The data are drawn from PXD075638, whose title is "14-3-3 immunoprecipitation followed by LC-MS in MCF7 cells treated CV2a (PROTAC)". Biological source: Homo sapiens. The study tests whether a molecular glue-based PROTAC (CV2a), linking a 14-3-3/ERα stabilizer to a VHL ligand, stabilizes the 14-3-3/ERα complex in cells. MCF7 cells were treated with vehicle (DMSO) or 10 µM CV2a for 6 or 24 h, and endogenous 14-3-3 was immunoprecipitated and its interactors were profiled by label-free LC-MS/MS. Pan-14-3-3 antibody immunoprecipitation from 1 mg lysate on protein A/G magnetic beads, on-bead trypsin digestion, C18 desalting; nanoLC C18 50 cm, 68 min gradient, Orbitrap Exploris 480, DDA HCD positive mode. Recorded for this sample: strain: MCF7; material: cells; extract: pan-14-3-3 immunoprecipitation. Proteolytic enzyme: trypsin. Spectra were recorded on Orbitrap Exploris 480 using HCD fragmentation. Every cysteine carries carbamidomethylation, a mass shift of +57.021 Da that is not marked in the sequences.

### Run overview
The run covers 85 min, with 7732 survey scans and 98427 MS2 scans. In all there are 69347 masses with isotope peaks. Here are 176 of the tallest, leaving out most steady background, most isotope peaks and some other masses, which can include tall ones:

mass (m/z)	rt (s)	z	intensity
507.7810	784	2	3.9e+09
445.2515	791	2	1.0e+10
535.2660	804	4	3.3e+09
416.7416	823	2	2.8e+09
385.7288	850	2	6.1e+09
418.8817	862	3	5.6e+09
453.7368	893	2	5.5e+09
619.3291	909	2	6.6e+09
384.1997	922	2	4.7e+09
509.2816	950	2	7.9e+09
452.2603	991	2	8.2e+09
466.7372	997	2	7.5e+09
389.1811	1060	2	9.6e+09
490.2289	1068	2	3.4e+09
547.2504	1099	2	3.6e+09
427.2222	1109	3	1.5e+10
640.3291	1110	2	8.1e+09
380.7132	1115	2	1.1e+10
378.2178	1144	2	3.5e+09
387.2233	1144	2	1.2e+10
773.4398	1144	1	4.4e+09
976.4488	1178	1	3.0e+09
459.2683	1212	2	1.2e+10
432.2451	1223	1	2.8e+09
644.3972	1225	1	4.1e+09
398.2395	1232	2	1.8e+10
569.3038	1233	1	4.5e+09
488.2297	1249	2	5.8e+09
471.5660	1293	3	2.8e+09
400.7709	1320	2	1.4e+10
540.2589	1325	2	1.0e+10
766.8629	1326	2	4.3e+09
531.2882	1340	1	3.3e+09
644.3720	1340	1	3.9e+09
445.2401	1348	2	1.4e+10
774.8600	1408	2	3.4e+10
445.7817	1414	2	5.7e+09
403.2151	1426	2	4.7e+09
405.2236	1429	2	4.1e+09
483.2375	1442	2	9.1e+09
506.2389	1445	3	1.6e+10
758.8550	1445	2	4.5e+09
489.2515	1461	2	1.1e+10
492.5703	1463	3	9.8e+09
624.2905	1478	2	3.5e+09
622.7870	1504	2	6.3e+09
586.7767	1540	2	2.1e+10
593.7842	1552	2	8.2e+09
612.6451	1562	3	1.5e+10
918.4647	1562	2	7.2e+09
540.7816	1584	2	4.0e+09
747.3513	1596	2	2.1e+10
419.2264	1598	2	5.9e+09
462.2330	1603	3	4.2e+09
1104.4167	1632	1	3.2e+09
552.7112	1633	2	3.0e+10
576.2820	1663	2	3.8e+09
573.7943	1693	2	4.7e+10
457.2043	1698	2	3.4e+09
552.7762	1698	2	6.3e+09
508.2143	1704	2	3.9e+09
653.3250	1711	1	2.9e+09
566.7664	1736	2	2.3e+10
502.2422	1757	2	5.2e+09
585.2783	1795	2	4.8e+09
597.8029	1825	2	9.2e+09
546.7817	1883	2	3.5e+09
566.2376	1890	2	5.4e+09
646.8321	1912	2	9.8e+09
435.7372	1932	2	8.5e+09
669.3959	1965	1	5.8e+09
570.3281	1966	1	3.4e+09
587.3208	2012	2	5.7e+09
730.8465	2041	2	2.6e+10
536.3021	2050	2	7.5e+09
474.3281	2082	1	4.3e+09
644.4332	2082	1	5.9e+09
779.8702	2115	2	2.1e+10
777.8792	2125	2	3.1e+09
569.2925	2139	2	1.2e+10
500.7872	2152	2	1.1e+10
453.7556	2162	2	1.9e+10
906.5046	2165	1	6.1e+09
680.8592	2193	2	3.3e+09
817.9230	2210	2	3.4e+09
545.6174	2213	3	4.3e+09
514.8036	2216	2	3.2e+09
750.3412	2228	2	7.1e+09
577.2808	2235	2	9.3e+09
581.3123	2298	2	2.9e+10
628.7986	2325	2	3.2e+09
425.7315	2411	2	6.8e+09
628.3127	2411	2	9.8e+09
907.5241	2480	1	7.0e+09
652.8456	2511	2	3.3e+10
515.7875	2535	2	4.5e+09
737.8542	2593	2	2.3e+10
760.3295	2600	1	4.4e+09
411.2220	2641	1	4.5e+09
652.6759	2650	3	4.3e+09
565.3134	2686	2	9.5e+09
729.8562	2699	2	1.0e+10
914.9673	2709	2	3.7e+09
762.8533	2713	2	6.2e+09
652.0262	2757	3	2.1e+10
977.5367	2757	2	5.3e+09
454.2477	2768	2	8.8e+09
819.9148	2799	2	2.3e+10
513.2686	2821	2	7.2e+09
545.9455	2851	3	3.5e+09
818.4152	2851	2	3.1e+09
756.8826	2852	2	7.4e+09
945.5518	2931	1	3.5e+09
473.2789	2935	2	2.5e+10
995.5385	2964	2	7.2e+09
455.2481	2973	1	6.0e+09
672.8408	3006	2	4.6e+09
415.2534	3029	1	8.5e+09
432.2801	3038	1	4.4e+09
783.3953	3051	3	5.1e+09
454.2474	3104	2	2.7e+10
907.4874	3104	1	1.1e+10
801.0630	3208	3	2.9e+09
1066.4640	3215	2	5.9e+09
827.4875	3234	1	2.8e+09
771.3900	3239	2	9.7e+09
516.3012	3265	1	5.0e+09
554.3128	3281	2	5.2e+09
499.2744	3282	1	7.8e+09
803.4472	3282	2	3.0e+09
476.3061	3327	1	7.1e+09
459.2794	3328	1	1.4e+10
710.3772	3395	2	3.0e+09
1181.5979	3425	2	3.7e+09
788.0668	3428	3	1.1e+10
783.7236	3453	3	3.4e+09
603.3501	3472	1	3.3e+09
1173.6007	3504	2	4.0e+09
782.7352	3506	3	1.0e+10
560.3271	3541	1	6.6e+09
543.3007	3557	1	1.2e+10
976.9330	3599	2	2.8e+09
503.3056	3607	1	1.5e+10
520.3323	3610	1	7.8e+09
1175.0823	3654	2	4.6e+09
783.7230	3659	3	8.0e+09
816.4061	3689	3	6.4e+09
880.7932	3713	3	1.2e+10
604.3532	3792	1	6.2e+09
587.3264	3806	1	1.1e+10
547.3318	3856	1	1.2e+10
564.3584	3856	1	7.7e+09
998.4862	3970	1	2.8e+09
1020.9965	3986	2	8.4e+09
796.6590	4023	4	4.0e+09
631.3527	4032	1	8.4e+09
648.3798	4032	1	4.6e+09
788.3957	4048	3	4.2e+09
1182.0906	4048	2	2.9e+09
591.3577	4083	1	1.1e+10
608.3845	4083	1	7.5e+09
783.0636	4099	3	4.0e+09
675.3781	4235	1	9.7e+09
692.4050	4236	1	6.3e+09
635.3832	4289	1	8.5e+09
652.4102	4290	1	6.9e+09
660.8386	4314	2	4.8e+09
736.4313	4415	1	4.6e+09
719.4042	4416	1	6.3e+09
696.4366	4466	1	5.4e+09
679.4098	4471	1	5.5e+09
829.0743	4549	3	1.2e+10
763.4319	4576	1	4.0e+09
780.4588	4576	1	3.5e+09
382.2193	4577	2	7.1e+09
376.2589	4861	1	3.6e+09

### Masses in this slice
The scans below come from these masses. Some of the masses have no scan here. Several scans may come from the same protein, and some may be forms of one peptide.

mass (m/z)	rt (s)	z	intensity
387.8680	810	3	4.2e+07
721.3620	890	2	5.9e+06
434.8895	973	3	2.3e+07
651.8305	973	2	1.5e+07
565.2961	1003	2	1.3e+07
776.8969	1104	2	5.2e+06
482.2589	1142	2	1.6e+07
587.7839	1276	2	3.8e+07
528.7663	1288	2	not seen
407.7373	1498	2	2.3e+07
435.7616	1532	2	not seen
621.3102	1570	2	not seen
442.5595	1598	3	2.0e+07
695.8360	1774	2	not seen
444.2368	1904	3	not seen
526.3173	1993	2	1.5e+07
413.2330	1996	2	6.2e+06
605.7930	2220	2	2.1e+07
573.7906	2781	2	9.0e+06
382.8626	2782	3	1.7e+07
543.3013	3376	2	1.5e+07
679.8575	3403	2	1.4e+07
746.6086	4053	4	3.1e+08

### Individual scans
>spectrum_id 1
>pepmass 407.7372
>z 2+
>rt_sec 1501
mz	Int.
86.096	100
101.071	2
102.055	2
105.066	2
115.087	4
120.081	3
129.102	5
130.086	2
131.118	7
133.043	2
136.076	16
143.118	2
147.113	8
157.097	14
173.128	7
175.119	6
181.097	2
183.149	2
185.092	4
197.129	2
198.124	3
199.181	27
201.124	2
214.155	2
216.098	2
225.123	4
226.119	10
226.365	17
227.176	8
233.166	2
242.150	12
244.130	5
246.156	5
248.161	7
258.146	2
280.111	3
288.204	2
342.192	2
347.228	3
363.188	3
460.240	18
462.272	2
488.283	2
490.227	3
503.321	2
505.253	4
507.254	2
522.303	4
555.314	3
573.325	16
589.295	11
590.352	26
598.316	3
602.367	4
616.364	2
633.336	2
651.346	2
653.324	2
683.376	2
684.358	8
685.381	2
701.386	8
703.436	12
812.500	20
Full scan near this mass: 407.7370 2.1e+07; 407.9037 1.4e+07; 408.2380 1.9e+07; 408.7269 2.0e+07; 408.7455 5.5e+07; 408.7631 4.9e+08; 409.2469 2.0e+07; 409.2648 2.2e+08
Best match: IQLPSEK
Certainty: 99%
Source protein: Gamma-aminobutyric acid receptor-associated protein-like 2 (GABARAPL2, P60520)
Fragment ions: 86.096: imm(L/I) | 101.071: imm(Q) | 102.055: imm(E) | 129.102: y1-H2O | 130.086: y1-NH3 | 147.113: y1 | 157.097: internal PS-CO | 185.092: internal PS | 214.155: a2 | 225.123: b2-NH3 | 242.150: b2 | 258.146: y2-H2O | 342.192: y6-H2O++ | 363.188: y3 | 460.240: y4 | 555.314: y5-H2O | 573.325: y5 | 683.376: y6-H2O | 684.358: y6-NH3 | 701.386: y6

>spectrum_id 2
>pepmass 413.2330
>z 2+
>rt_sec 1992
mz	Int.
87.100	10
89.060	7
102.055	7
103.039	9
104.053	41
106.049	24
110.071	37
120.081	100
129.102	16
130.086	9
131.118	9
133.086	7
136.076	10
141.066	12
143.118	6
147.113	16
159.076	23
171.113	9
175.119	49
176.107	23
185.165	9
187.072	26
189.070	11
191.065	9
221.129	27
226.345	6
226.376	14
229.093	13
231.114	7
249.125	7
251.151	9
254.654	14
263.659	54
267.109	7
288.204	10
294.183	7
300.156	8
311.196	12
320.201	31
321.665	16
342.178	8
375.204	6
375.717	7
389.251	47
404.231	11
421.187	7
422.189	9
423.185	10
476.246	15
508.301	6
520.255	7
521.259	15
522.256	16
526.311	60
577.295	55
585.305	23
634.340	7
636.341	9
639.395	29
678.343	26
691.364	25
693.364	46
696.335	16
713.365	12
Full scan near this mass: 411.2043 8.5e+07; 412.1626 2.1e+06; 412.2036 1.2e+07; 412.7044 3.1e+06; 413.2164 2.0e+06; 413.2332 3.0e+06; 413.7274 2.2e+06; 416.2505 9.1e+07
Best match: GELHTLR
Certainty: 95%
Source protein: Pericentriolar material 1 protein (PCM1, Q15154) (or a close relative)
Fragment ions: 102.055: imm(E) | 110.071: imm(H) | 159.076: a2 | 175.119: y1 | 187.072: b2 | 254.654: y4-H2O++ | 263.659: y4++ | 288.204: y2 | 300.156: b3 | 311.196: y5-H2O++ | 320.201: y5++ | 375.717: y6-H2O++ | 389.251: y3 | 404.231: parent-H2O++ | 508.301: y4-H2O | 520.255: b5-H2O | 526.311: y4 | 639.395: y5

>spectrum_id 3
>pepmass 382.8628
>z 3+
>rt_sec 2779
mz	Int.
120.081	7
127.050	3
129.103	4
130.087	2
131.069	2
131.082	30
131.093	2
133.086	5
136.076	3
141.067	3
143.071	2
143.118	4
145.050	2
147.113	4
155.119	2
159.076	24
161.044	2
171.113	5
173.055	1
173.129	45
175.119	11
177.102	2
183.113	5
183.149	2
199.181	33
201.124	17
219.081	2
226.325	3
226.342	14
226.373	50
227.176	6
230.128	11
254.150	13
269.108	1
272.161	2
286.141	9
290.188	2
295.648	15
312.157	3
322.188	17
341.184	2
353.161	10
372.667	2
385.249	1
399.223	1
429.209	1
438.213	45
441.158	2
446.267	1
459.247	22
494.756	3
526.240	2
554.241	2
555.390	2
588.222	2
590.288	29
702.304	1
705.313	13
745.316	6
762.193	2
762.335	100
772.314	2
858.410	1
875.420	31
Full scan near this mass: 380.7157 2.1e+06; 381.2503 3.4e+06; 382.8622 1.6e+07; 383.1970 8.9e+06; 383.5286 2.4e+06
Best match: ASLLGDMHFR
Certainty: 99%
Source protein: RNA-binding protein FXR2 (FXR2, P51116)
Fragment ions: 120.081: imm(F) | 131.082: a2 | 141.067: b2-H2O | 143.118: internal LG-CO | 159.076: b2 | 171.113: internal LG | 173.055: internal GD | 173.129: internal SL-CO | 175.119: y1 | 183.113: internal SL-H2O | 199.181: internal LL-CO | 201.124: internal SL | 227.176: internal LL | 230.128: y3++ | 254.150: b3-H2O | 269.108: internal MH | 272.161: b3 | 286.141: internal LGD | 295.648: y4++ | 322.188: y2 | 353.161: y5++ | 372.667: y6-H2O++ | 385.249: b4 | 399.223: internal LLGD | 429.209: y7-H2O++ | 438.213: y7++ | 441.158: internal GDMH | 459.247: y3 | 494.756: y8++ | 590.288: y4 | 705.313: y5 | 745.316: y6-NH3 | 762.335: y6 | 875.420: y7

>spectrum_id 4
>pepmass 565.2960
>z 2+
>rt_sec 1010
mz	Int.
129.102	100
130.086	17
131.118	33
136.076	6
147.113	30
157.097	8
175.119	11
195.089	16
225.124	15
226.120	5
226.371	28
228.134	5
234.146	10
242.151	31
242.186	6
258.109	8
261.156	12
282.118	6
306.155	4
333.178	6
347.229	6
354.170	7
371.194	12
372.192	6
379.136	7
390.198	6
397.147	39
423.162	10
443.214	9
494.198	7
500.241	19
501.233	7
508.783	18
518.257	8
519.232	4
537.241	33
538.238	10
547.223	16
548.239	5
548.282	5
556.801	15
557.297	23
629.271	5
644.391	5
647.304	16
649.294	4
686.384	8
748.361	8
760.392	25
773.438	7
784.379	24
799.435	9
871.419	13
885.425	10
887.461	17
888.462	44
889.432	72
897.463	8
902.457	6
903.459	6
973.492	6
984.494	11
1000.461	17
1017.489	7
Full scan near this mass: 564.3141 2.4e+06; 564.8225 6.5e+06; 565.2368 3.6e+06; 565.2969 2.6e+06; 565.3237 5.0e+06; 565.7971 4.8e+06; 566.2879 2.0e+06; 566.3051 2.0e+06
Best match: GVASEGSGPGAIK
Certainty: 90%
Source protein: Protein FAM110C (FAM110C, Q1W6H9)
Fragment ions: 129.102: a2 | 130.086: y1-NH3 | 147.113: y1 | 157.097: b2 | 226.120: internal PGA | 228.134: b3 | 242.151: internal GAI | 242.186: y2-H2O | 443.214: y10-NH3++ | 501.233: b6 | 686.384: y8 | 885.425: y10-NH3 | 902.457: y10 | 903.459: y10 isotope | 973.492: y11

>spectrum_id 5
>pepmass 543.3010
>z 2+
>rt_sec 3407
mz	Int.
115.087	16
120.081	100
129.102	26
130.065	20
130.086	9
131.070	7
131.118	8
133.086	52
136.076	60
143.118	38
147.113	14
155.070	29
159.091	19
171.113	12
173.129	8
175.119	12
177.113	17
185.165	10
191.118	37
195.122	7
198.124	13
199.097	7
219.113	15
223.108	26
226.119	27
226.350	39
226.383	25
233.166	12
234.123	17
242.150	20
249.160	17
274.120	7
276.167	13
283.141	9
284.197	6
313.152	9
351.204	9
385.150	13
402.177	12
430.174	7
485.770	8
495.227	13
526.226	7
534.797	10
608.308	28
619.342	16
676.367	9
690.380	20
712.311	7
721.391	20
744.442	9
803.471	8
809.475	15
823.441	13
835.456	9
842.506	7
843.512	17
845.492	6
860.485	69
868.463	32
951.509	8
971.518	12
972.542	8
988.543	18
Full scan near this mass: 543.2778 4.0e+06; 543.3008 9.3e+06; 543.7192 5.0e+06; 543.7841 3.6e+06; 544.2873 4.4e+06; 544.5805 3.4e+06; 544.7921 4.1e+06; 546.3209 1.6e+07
Best match: PQGLATLETR
Certainty: 99%
Source protein: E3 ubiquitin-protein ligase NRDP1 (RNF41, Q9H4P4)
Fragment ions: 175.119: y1 | 198.124: a2 | 226.119: b2 | 276.167: y2 | 283.141: b3 | 485.770: y9-H2O++ | 619.342: y5 | 690.380: y6 | 803.471: y7 | 860.485: y8 | 971.518: y9-NH3 | 988.543: y9

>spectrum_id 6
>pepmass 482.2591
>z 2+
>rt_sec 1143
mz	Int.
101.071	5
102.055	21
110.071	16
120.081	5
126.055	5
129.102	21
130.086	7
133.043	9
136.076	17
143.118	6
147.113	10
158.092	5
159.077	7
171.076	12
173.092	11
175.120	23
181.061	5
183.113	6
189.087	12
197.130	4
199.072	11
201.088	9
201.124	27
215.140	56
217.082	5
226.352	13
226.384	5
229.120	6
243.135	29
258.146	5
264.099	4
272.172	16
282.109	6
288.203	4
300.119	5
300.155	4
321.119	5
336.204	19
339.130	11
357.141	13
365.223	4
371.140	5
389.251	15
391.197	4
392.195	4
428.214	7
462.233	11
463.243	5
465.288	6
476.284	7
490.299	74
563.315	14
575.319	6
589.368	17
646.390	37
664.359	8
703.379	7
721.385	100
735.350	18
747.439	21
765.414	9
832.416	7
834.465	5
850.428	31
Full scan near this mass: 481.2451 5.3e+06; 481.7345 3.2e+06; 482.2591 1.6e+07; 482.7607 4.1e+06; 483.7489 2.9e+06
Best match: ESTGVTTLR
Certainty: 99%
Source protein: Solute carrier family 53 member 1 (XPR1, Q9UBH6)
Fragment ions: 102.055: a1 | 158.092: y1-NH3 | 175.120: y1 | 189.087: a2 | 199.072: b2-H2O | 217.082: b2 | 258.146: internal TGV | 288.203: y2 | 300.119: b3-H2O | 357.141: b4-H2O | 389.251: y3 | 490.299: y4 | 589.368: y5 | 646.390: y6 | 747.439: y7 | 834.465: y8
Probably mixed in: EVCLASER [z=2] - 229.120: b2 | 391.197: y3 | 462.233: y4 | 575.319: y5 | 735.350: y6

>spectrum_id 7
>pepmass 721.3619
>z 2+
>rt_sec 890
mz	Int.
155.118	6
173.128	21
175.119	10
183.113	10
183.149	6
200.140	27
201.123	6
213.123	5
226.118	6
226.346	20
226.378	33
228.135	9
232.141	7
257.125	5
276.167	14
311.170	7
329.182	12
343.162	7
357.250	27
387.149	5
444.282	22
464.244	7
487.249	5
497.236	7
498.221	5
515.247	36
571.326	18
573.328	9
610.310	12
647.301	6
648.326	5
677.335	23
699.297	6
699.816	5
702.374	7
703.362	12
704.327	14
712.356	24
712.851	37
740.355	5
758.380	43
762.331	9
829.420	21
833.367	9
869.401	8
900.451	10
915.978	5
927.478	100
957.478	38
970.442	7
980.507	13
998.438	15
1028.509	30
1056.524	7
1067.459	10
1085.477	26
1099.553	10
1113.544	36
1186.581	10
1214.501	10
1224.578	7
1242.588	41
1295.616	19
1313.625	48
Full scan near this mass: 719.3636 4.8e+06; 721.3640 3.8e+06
Best match: KAEGEPQEESPLK
Certainty: 99%
Source protein: Bcl-2-associated transcription factor 1 (BCLAF1, Q9NYF8)
Fragment ions: 183.113: b2-NH3 | 200.140: b2 | 226.118: internal PQ | 311.170: b3-H2O | 329.182: b3 | 357.250: y3 | 387.149: internal QEE | 444.282: y4 | 464.244: y8++ | 487.249: a5 | 497.236: b5-H2O | 498.221: b5-NH3 | 515.247: b5 | 573.328: y5 | 702.374: y6 | 712.356: parent-H2O++ | 712.851: parent-NH3++ | 740.355: b7 | 869.401: b8 | 927.478: y8 | 998.438: b9 | 1056.524: y9 | 1067.459: b10-H2O | 1085.477: b10 | 1113.544: y10 | 1224.578: y11-H2O | 1242.588: y11 | 1295.616: b12 | 1313.625: y12

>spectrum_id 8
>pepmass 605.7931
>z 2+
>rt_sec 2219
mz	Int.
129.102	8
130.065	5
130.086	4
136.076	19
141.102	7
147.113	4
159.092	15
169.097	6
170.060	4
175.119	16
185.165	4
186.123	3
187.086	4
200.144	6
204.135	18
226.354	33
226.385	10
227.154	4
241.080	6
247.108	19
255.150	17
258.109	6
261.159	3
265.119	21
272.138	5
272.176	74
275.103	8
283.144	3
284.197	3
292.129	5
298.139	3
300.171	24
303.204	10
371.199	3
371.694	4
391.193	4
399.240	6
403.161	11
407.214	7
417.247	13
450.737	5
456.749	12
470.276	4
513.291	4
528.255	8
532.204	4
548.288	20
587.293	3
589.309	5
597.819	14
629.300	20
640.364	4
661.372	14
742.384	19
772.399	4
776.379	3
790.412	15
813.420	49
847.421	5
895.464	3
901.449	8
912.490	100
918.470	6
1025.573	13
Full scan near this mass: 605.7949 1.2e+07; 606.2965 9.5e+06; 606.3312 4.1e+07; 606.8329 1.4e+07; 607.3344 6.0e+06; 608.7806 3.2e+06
Best match: YQELMEELR
Certainty: 55%
Source protein: C-type lectin domain family 17, member A (CLEC17A, Q6ZS10), if the peptide is right
Fragment ions: 136.076: imm(Y) | 175.119: y1 | 275.103: b2-NH3 | 292.129: b2 | 399.240: y3-H2O | 403.161: b3-H2O | 417.247: y3 | 772.399: y6-H2O | 790.412: y6 | 901.449: y7-H2O
Probably mixed in: WIVALTHSER [z=2] - 300.171: b2 | 391.193: y3 | 470.276: b4 | 528.255: y4 | 629.300: y5 | 742.384: y6 | 813.420: y7 | 912.490: y8 | 1025.573: y9

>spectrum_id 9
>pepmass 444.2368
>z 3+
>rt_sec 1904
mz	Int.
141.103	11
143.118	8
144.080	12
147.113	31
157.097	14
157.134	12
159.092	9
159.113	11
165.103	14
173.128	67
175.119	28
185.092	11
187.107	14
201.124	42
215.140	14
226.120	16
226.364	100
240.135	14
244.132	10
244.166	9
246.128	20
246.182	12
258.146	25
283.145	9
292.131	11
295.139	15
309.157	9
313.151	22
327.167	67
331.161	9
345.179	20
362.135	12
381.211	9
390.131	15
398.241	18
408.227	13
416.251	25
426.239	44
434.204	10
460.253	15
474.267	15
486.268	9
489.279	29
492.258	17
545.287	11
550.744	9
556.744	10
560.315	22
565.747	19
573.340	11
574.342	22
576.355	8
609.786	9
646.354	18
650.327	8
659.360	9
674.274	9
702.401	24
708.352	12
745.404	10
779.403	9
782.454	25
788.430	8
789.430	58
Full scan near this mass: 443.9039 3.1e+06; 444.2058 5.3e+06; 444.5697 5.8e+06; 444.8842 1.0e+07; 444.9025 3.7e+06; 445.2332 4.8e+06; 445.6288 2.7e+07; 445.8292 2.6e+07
Best match: FQCIGSLQHIK
Certainty: 60%
Source protein: Glucosylceramide transporter ABCA12 (ABCA12, Q86UK0), if the peptide is right
Fragment ions: 147.113: y1 | 782.454: y7

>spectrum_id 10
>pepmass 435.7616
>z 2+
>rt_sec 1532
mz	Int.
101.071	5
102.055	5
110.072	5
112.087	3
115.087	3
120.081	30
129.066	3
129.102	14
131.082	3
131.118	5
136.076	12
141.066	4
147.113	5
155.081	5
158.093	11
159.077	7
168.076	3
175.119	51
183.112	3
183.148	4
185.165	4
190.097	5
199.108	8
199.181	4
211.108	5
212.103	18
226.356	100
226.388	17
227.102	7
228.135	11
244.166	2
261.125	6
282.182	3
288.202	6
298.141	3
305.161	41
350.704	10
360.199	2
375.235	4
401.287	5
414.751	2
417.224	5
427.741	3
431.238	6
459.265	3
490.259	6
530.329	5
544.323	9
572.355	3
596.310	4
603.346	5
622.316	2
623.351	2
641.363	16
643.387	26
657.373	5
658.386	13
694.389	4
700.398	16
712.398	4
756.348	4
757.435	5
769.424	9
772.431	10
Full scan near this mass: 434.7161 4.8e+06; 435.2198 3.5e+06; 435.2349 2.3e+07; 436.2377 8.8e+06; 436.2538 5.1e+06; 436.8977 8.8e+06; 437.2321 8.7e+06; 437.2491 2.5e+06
Best match: VQVLQQR
Certainty: 85%
Source protein: cGMP-dependent 3',5'-cyclic phosphodiesterase (PDE2A, O00408)
Fragment ions: 101.071: imm(Q) | 112.087: imm(R-NH3) | 158.093: y1-NH3 | 175.119: y1 | 211.108: b2-NH3 | 228.135: b2 | 431.238: y3 | 544.323: y4 | 643.387: y5

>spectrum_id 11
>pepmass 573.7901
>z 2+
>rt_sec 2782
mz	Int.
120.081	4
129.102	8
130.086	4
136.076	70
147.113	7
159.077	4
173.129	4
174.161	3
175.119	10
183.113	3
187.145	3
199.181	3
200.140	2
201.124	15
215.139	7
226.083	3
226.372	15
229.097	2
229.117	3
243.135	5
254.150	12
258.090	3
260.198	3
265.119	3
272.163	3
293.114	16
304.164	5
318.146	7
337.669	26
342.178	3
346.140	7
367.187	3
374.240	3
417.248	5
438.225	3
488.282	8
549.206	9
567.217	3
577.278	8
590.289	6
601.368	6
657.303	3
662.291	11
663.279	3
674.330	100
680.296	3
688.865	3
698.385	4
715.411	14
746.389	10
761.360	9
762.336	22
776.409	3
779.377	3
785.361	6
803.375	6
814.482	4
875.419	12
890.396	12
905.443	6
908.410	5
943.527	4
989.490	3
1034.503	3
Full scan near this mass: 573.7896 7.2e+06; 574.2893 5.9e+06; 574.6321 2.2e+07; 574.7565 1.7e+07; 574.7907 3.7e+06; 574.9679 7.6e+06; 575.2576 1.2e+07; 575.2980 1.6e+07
Same neutral mass as scan 3, at another charge and at about the same time. The peaks in common include that scan's b2, b3, y1, y4, y6 and y7.
Best match: ASLLGDMHFR
Certainty: 90%
Source protein: RNA-binding protein FXR2 (FXR2, P51116)
Fragment ions: 120.081: imm(F) | 159.077: b2 | 175.119: y1 | 254.150: b3-H2O | 272.163: b3 | 590.289: y4 | 762.336: y6 | 875.419: y7
Probably mixed in: ENDAHLVEVNLNNIK [z=3] - 147.113: y1 | 260.198: y2 | 374.240: y3 | 488.282: y4 | 567.217: b5 | 601.368: y5 | 680.296: b6 | 715.411: y6 | 814.482: y7 | 908.410: b8 | 943.527: y8

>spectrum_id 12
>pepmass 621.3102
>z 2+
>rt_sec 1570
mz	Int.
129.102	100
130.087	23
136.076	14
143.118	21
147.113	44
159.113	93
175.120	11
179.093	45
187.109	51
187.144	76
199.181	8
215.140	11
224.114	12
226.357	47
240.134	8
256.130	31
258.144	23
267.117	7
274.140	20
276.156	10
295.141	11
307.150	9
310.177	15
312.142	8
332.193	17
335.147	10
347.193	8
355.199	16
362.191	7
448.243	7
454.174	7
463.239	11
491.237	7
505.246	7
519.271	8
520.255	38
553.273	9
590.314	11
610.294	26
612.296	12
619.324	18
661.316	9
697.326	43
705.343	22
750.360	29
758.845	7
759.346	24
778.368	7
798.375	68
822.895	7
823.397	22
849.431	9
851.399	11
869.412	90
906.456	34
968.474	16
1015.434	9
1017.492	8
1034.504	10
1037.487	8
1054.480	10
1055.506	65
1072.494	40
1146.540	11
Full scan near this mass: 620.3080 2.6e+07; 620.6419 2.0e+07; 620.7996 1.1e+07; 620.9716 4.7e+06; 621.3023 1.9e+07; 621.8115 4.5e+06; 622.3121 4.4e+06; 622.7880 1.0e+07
Best match: SVSVATSGSGFSR
Certainty: 99%
Source protein: Protein FAM110C (FAM110C, Q1W6H9)
Fragment ions: 159.113: a2 | 175.120: y1 | 187.109: b2 | 240.134: internal SVA-H2O | 256.130: b3-H2O | 258.144: internal SVA | 274.140: b3 | 355.199: b4-H2O | 553.273: y5 | 610.294: y6 | 697.326: y7 | 798.375: y8 | 851.399: y9-H2O | 869.412: y9 | 968.474: y10 | 1055.506: y11

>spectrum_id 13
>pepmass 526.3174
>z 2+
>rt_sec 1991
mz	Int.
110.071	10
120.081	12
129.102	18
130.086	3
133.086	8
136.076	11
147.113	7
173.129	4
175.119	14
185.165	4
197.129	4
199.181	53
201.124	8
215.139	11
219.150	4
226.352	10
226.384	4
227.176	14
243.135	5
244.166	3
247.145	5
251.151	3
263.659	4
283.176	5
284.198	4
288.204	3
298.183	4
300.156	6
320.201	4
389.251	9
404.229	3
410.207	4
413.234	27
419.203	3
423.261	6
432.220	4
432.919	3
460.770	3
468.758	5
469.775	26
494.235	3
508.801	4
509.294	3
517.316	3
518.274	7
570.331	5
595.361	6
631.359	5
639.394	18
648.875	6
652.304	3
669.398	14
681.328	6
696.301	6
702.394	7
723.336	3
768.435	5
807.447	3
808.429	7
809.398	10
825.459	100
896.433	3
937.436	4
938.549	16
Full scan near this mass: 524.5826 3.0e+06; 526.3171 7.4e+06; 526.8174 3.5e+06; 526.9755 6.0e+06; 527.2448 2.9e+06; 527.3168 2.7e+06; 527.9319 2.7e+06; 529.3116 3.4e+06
Against scan 2, this peptide measures about 226.17 Da heavier. Recurring here: that scan's y1, y2, y3, y4++, y5 and y5++.
Best match: LLGELHTLR
Certainty: 99%
Source protein: Pericentriolar material 1 protein (PCM1, Q15154)
Fragment ions: 110.071: imm(H) | 175.119: y1 | 197.129: internal TL-H2O | 199.181: a2 | 215.139: internal TL | 227.176: b2 | 243.135: internal EL | 251.151: internal LH | 263.659: y4++ | 284.198: b3 | 288.204: y2 | 300.156: internal LGE | 320.201: y5++ | 389.251: y3 | 404.229: y7-H2O++ | 460.770: y8-H2O++ | 469.775: y8++ | 517.316: parent-H2O++ | 639.394: y5 | 768.435: y6 | 807.447: y7-H2O | 808.429: y7-NH3 | 825.459: y7 | 938.549: y8

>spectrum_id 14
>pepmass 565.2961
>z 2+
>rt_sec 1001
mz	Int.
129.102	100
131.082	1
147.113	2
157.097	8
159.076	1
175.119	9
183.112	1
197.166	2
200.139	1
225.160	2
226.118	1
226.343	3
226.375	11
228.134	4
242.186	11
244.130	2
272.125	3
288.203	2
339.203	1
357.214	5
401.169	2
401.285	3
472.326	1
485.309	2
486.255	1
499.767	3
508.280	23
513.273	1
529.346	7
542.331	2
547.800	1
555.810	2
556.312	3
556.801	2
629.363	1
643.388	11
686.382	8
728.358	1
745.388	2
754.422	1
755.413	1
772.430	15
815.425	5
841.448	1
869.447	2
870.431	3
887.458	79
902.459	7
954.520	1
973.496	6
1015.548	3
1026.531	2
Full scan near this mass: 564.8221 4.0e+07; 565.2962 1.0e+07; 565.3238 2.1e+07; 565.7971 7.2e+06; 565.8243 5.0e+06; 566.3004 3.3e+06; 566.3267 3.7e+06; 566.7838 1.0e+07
Same precursor as scan 4 and at about the same time. Shared peaks include scan 4's b2, b3, y1, y8, y10 and y11.
Best match: GVASEGSGPGAIK
Certainty: 99%
Source protein: Protein FAM110C (FAM110C, Q1W6H9)
Fragment ions: 129.102: a2 | 147.113: y1 | 157.097: b2 | 200.139: a3 | 226.118: internal PGA | 228.134: b3 | 339.203: internal PGAI | 485.309: y5 | 542.331: y6 | 629.363: y7 | 686.382: y8 | 815.425: y9 | 902.459: y10 | 973.496: y11
Probably mixed in: LKDENGALIR [z=2] - 175.119: y1 | 242.186: b2 | 288.203: y2 | 357.214: b3 | 401.285: y3 | 472.326: y4 | 486.255: b4 | 529.346: y5 | 643.388: y6 | 728.358: b7 | 772.430: y7 | 887.458: y8 | 954.520: b9 | 1015.548: y9

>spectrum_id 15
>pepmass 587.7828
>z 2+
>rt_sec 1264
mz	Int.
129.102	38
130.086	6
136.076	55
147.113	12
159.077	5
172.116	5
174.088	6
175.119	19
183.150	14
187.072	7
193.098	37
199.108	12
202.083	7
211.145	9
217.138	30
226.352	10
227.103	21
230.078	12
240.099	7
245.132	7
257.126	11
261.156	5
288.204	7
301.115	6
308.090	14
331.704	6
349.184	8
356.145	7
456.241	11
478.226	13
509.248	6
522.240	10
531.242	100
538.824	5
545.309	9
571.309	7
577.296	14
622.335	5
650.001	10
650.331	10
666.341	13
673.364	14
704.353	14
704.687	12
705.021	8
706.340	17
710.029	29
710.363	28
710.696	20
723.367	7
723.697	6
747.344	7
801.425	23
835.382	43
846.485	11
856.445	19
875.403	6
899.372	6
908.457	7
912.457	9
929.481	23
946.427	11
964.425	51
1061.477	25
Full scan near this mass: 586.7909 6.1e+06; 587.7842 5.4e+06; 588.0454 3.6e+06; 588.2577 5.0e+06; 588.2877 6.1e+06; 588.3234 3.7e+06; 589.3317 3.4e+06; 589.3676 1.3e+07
Best match: LPEEEVESSR
Certainty: 99%
Source protein: Pericentriolar material 1 protein (PCM1, Q15154)
Fragment ions: 175.119: y1 | 183.150: a2 | 211.145: b2 | 349.184: y3 | 356.145: internal PEE | 478.226: y4 | 522.240: y9-H2O++ | 531.242: y9++ | 577.296: y5 | 706.340: y6 | 835.382: y7 | 964.425: y8 | 1061.477: y9

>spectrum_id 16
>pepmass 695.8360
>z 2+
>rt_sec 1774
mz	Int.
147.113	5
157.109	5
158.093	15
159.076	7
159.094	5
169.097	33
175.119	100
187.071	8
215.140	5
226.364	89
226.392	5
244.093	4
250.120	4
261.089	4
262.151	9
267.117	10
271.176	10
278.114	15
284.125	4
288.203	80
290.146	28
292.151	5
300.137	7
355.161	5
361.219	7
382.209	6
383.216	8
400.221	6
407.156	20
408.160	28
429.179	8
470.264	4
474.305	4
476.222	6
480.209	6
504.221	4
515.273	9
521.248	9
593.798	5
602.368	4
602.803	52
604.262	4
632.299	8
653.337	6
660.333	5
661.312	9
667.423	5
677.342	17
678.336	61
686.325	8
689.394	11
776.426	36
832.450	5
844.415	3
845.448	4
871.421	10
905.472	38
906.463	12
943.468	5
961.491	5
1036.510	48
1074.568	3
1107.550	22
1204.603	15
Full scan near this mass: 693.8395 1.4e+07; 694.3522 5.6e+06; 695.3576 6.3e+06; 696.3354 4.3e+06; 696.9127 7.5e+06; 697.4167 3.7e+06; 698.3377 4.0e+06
Best match: GEPAMESSQIVSR
Certainty: 99%
Source protein: Pericentriolar material 1 protein (PCM1, Q15154)
Fragment ions: 157.109: y1-H2O | 158.093: y1-NH3 | 159.076: a2 | 175.119: y1 | 187.071: b2 | 262.151: y2 | 284.125: b3 | 300.137: internal PAM | 355.161: b4 | 361.219: y3 | 429.179: internal EPAM | 474.305: y4 | 593.798: y11-H2O++ | 602.368: y5 | 602.803: y11++ | 689.394: y6 | 776.426: y7 | 905.472: y8 | 1036.510: y9 | 1107.550: y10 | 1204.603: y11

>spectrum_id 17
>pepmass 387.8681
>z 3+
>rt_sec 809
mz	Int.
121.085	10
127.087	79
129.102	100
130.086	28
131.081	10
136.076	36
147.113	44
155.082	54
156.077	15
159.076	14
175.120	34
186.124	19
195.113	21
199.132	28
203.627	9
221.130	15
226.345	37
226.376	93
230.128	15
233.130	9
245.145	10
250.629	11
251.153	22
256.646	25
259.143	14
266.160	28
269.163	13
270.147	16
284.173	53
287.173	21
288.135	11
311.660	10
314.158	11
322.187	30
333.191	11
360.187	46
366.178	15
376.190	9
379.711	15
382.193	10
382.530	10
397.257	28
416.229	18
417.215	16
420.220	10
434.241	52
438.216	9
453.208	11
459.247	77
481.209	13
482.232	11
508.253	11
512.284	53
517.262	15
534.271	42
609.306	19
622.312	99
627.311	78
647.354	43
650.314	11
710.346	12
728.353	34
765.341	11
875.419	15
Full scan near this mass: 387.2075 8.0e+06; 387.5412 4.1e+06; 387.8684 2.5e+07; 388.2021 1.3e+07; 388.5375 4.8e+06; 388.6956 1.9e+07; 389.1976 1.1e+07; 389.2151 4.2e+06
Best match: KGTFTDDLHK
Certainty: 99%
Source protein: Serine/threonine-protein kinase WNK1 (WNK1, Q9H4A3) (or a close relative)
Fragment ions: 129.102: y1-H2O | 130.086: y1-NH3 | 147.113: y1 | 186.124: b2 | 199.132: y3++ | 256.646: y4++ | 259.143: b5-H2O++ | 266.160: y2-H2O | 269.163: b3-H2O | 270.147: b3-NH3 | 284.173: y2 | 287.173: b3 | 314.158: y5++ | 366.178: internal DLH | 382.193: parent-NH3+++ | 382.530: parent-NH3+++ isotope | 397.257: y3 | 416.229: b4-H2O | 417.215: b4-NH3 | 434.241: b4 | 438.216: y7++ | 481.209: internal DDLH | 508.253: b9++ | 512.284: y4 | 609.306: y5-H2O | 627.311: y5 | 650.314: b6 | 710.346: y6-H2O | 728.353: y6 | 765.341: b7 | 875.419: y7

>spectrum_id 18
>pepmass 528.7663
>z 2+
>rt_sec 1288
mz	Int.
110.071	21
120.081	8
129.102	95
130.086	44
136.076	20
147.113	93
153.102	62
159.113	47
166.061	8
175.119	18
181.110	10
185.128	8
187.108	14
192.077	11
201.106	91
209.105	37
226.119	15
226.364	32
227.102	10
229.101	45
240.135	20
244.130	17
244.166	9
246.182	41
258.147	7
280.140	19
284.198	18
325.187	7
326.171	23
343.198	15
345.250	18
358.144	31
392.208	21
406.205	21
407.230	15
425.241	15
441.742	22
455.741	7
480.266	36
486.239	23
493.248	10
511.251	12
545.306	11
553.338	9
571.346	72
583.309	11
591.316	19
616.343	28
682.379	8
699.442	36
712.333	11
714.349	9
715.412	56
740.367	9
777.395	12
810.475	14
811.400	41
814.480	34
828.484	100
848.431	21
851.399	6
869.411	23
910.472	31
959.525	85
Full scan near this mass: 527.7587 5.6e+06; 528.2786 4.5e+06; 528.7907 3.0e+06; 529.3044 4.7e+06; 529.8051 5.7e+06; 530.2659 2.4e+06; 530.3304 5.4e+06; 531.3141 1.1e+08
Best match: AHAWPSPYK
Certainty: 99%
Source protein: Retinoic acid-induced protein 3 (GPRC5A, Q8NFJ5)
Fragment ions: 110.071: imm(H) | 129.102: y1-H2O | 130.086: y1-NH3 | 136.076: imm(Y) | 147.113: y1 | 181.110: a2 | 209.105: b2 | 280.140: b3 | 407.230: y3 | 493.248: y8++ | 591.316: y5 | 777.395: y6 | 848.431: y7

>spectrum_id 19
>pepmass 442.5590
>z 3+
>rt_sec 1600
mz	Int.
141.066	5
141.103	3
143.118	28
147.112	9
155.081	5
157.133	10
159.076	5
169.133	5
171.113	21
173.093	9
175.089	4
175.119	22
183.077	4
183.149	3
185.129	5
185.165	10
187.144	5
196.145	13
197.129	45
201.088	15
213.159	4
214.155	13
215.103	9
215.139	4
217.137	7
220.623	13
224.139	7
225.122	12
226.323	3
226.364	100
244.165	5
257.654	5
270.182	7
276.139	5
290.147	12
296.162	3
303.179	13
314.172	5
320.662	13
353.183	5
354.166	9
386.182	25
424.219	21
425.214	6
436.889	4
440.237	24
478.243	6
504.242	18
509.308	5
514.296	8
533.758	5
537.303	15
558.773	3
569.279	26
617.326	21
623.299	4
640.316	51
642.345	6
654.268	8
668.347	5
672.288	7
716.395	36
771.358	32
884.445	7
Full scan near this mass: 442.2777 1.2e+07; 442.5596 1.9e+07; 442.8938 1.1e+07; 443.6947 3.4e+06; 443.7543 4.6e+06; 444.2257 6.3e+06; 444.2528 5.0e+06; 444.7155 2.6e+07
Best match: QLEALMAEHQR
Certainty: 99%
Source protein: Pericentriolar material 1 protein (PCM1, Q15154)
Fragment ions: 157.133: internal AL-CO | 173.093: internal EA-CO | 175.119: y1 | 183.077: internal EA-H2O | 185.129: internal AL | 201.088: internal EA | 214.155: a2 | 220.623: y3++ | 224.139: b2-H2O | 225.122: b2-NH3 | 276.139: y4-H2O++ | 296.162: internal LEA-H2O | 303.179: y2 | 314.172: internal LEA | 320.662: y5++ | 353.183: b3-H2O | 354.166: b3-NH3 | 386.182: y6++ | 424.219: b4-H2O | 436.889: parent-NH3+++ | 440.237: y3 | 478.243: y8++ | 533.758: y9-H2O++ | 537.303: b5-H2O | 569.279: y4 | 640.316: y5 | 668.347: b6-H2O | 771.358: y6 | 884.445: y7

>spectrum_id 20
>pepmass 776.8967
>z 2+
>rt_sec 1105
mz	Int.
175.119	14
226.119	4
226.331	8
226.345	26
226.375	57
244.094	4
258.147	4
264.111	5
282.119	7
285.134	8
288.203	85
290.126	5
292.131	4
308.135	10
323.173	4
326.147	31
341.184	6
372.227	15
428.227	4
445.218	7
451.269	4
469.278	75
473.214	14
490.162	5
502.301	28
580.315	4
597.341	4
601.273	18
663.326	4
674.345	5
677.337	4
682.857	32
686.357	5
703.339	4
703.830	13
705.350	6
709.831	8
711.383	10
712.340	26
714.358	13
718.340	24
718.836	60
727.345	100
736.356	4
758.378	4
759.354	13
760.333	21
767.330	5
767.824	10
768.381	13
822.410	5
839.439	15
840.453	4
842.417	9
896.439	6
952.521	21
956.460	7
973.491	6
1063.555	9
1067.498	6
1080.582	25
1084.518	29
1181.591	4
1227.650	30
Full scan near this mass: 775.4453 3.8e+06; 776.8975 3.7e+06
Best match: STHFQLQNQPPQK
Certainty: 99%
Source protein: Retinoic acid-induced protein 3 (GPRC5A, Q8NFJ5)
Fragment ions: 226.119: internal QP | 258.147: y2-NH3 | 285.134: internal HF | 308.135: b3-H2O | 323.173: internal QPP | 326.147: b3 | 372.227: y3 | 445.218: a4 | 451.269: y4-H2O | 469.278: y4 | 473.214: b4 | 580.315: y5-NH3 | 597.341: y5 | 601.273: b5 | 674.345: y11-NH3++ | 682.857: y11++ | 711.383: y6 | 714.358: b6 | 768.381: parent-NH3++ | 822.410: y7-NH3 | 839.439: y7 | 842.417: b7 | 952.521: y8 | 956.460: b8 | 1063.555: y9-NH3 | 1067.498: b9-NH3 | 1080.582: y9 | 1084.518: b9 | 1227.650: y10

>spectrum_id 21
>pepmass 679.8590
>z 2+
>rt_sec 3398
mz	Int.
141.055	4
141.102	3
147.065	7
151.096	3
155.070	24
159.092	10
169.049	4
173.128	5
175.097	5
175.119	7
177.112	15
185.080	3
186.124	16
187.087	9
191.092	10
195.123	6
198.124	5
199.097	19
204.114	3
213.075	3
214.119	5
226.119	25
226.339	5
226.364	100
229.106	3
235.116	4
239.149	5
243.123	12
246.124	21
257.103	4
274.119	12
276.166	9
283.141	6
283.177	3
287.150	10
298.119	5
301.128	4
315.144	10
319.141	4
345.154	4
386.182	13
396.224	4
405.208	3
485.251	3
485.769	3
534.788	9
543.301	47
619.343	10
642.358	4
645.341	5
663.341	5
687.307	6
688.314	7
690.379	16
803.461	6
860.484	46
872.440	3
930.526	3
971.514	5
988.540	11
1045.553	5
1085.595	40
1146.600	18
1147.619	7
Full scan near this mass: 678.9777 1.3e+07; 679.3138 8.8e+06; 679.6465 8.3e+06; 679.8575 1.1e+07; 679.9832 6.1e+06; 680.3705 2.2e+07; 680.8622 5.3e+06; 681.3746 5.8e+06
Relative to scan 5, the neutral mass is about 273.12 Da heavier. Recurring here: scan 5's y1, y2, y5, y6, y7, y8 and y9.
Best match: SWPQGLATLETR
Certainty: 99%
Source protein: E3 ubiquitin-protein ligase NRDP1 (RNF41, Q9H4P4)
Fragment ions: 159.092: imm(W) | 175.119: y1 | 246.124: a2 | 274.119: b2 | 276.166: y2 | 283.141: internal PQG | 396.224: internal PQGL | 405.208: y3 | 485.769: y9-H2O++ | 534.788: y10-NH3++ | 543.301: y10++ | 619.343: y5 | 690.379: y6 | 803.461: y7 | 860.484: y8 | 971.514: y9-NH3 | 988.540: y9 | 1085.595: y10

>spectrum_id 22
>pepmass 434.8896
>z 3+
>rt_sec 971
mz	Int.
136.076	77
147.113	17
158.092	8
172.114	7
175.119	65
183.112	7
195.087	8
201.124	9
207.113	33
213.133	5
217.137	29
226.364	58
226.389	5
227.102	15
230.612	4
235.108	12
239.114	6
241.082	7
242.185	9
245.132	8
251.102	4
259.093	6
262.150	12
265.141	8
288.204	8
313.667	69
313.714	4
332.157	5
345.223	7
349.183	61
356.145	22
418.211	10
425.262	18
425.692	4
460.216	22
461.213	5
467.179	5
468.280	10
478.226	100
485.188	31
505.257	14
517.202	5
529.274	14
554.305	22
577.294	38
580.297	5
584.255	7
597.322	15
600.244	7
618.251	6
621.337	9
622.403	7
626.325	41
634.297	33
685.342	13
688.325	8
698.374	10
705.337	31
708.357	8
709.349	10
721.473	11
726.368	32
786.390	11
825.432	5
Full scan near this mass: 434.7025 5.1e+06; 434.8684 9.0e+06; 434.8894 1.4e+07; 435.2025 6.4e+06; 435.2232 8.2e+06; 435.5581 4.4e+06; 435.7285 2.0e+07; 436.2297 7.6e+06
Compared with scan 15, this peptide measures about 128.10 Da heavier. The peaks in common include that scan's y1, y3, y4 and y5.
Best match: KLPEEEVESSR
Certainty: 99%
Source protein: Pericentriolar material 1 protein (PCM1, Q15154)
Fragment ions: 158.092: y1-NH3 | 175.119: y1 | 230.612: y4-H2O++ | 242.185: b2 | 262.150: y2 | 332.157: y3-NH3 | 349.183: y3 | 356.145: internal PEE | 460.216: y4-H2O | 468.280: b4 | 478.226: y4 | 485.188: internal PEEE | 577.294: y5 | 580.297: b5-NH3 | 584.255: internal PEEEV | 597.322: b5 | 688.325: y6-H2O | 698.374: a6 | 708.357: b6-H2O | 726.368: b6 | 825.432: b7

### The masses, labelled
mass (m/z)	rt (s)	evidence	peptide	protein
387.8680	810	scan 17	KGTFTDDLHK	WNK1 (or a close relative)
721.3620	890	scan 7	KAEGEPQEESPLK	BCLAF1
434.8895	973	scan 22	KLPEEEVESSR	PCM1
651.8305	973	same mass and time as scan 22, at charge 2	KLPEEEVESSR	PCM1
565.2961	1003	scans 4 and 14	GVASEGSGPGAIK	FAM110C
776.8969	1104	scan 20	STHFQLQNQPPQK	GPRC5A
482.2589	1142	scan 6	ESTGVTTLR	XPR1
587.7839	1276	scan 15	LPEEEVESSR	PCM1
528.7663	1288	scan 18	AHAWPSPYK	GPRC5A
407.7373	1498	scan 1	IQLPSEK	GABARAPL2
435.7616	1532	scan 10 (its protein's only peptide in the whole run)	VQVLQQR	PDE2A (rests on one peptide)
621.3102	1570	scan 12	SVSVATSGSGFSR	FAM110C
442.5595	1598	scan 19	QLEALMAEHQR	PCM1
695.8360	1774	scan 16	GEPAMESSQIVSR	PCM1
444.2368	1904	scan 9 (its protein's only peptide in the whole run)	FQCIGSLQHIK (uncertain)	ABCA12, if the peptide is right (rests on one peptide)
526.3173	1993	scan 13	LLGELHTLR	PCM1
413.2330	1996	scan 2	GELHTLR	PCM1 (or a close relative)
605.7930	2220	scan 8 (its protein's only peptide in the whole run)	YQELMEELR (uncertain)	CLEC17A, if the peptide is right (rests on one peptide)
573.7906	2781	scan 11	ASLLGDMHFR	FXR2
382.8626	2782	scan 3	ASLLGDMHFR	FXR2
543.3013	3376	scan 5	PQGLATLETR	RNF41
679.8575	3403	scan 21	SWPQGLATLETR	RNF41
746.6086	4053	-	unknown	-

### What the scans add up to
- Scans 2, 13, 15, 16, 19 and 22: 6 peptides of Pericentriolar material 1 protein (PCM1, Q15154). These scans cover residues 196-208, 413-421, 842-852 and 1198-1208 of its 2024 residues. 1 of the peptides could also come from a close relative.
- Scans 4, 12 and 14: 2 peptides of Protein FAM110C (FAM110C, Q1W6H9). These scans cover residues 57-69 and 250-262 of its 321 residues.
- Scans 5 and 21: 2 peptides of E3 ubiquitin-protein ligase NRDP1 (RNF41, Q9H4P4). These scans cover residues 254-265 of its 317 residues.
- Scans 18 and 20: 2 peptides of Retinoic acid-induced protein 3 (GPRC5A, Q8NFJ5). These scans cover residues 321-333 and 340-348 of its 357 residues.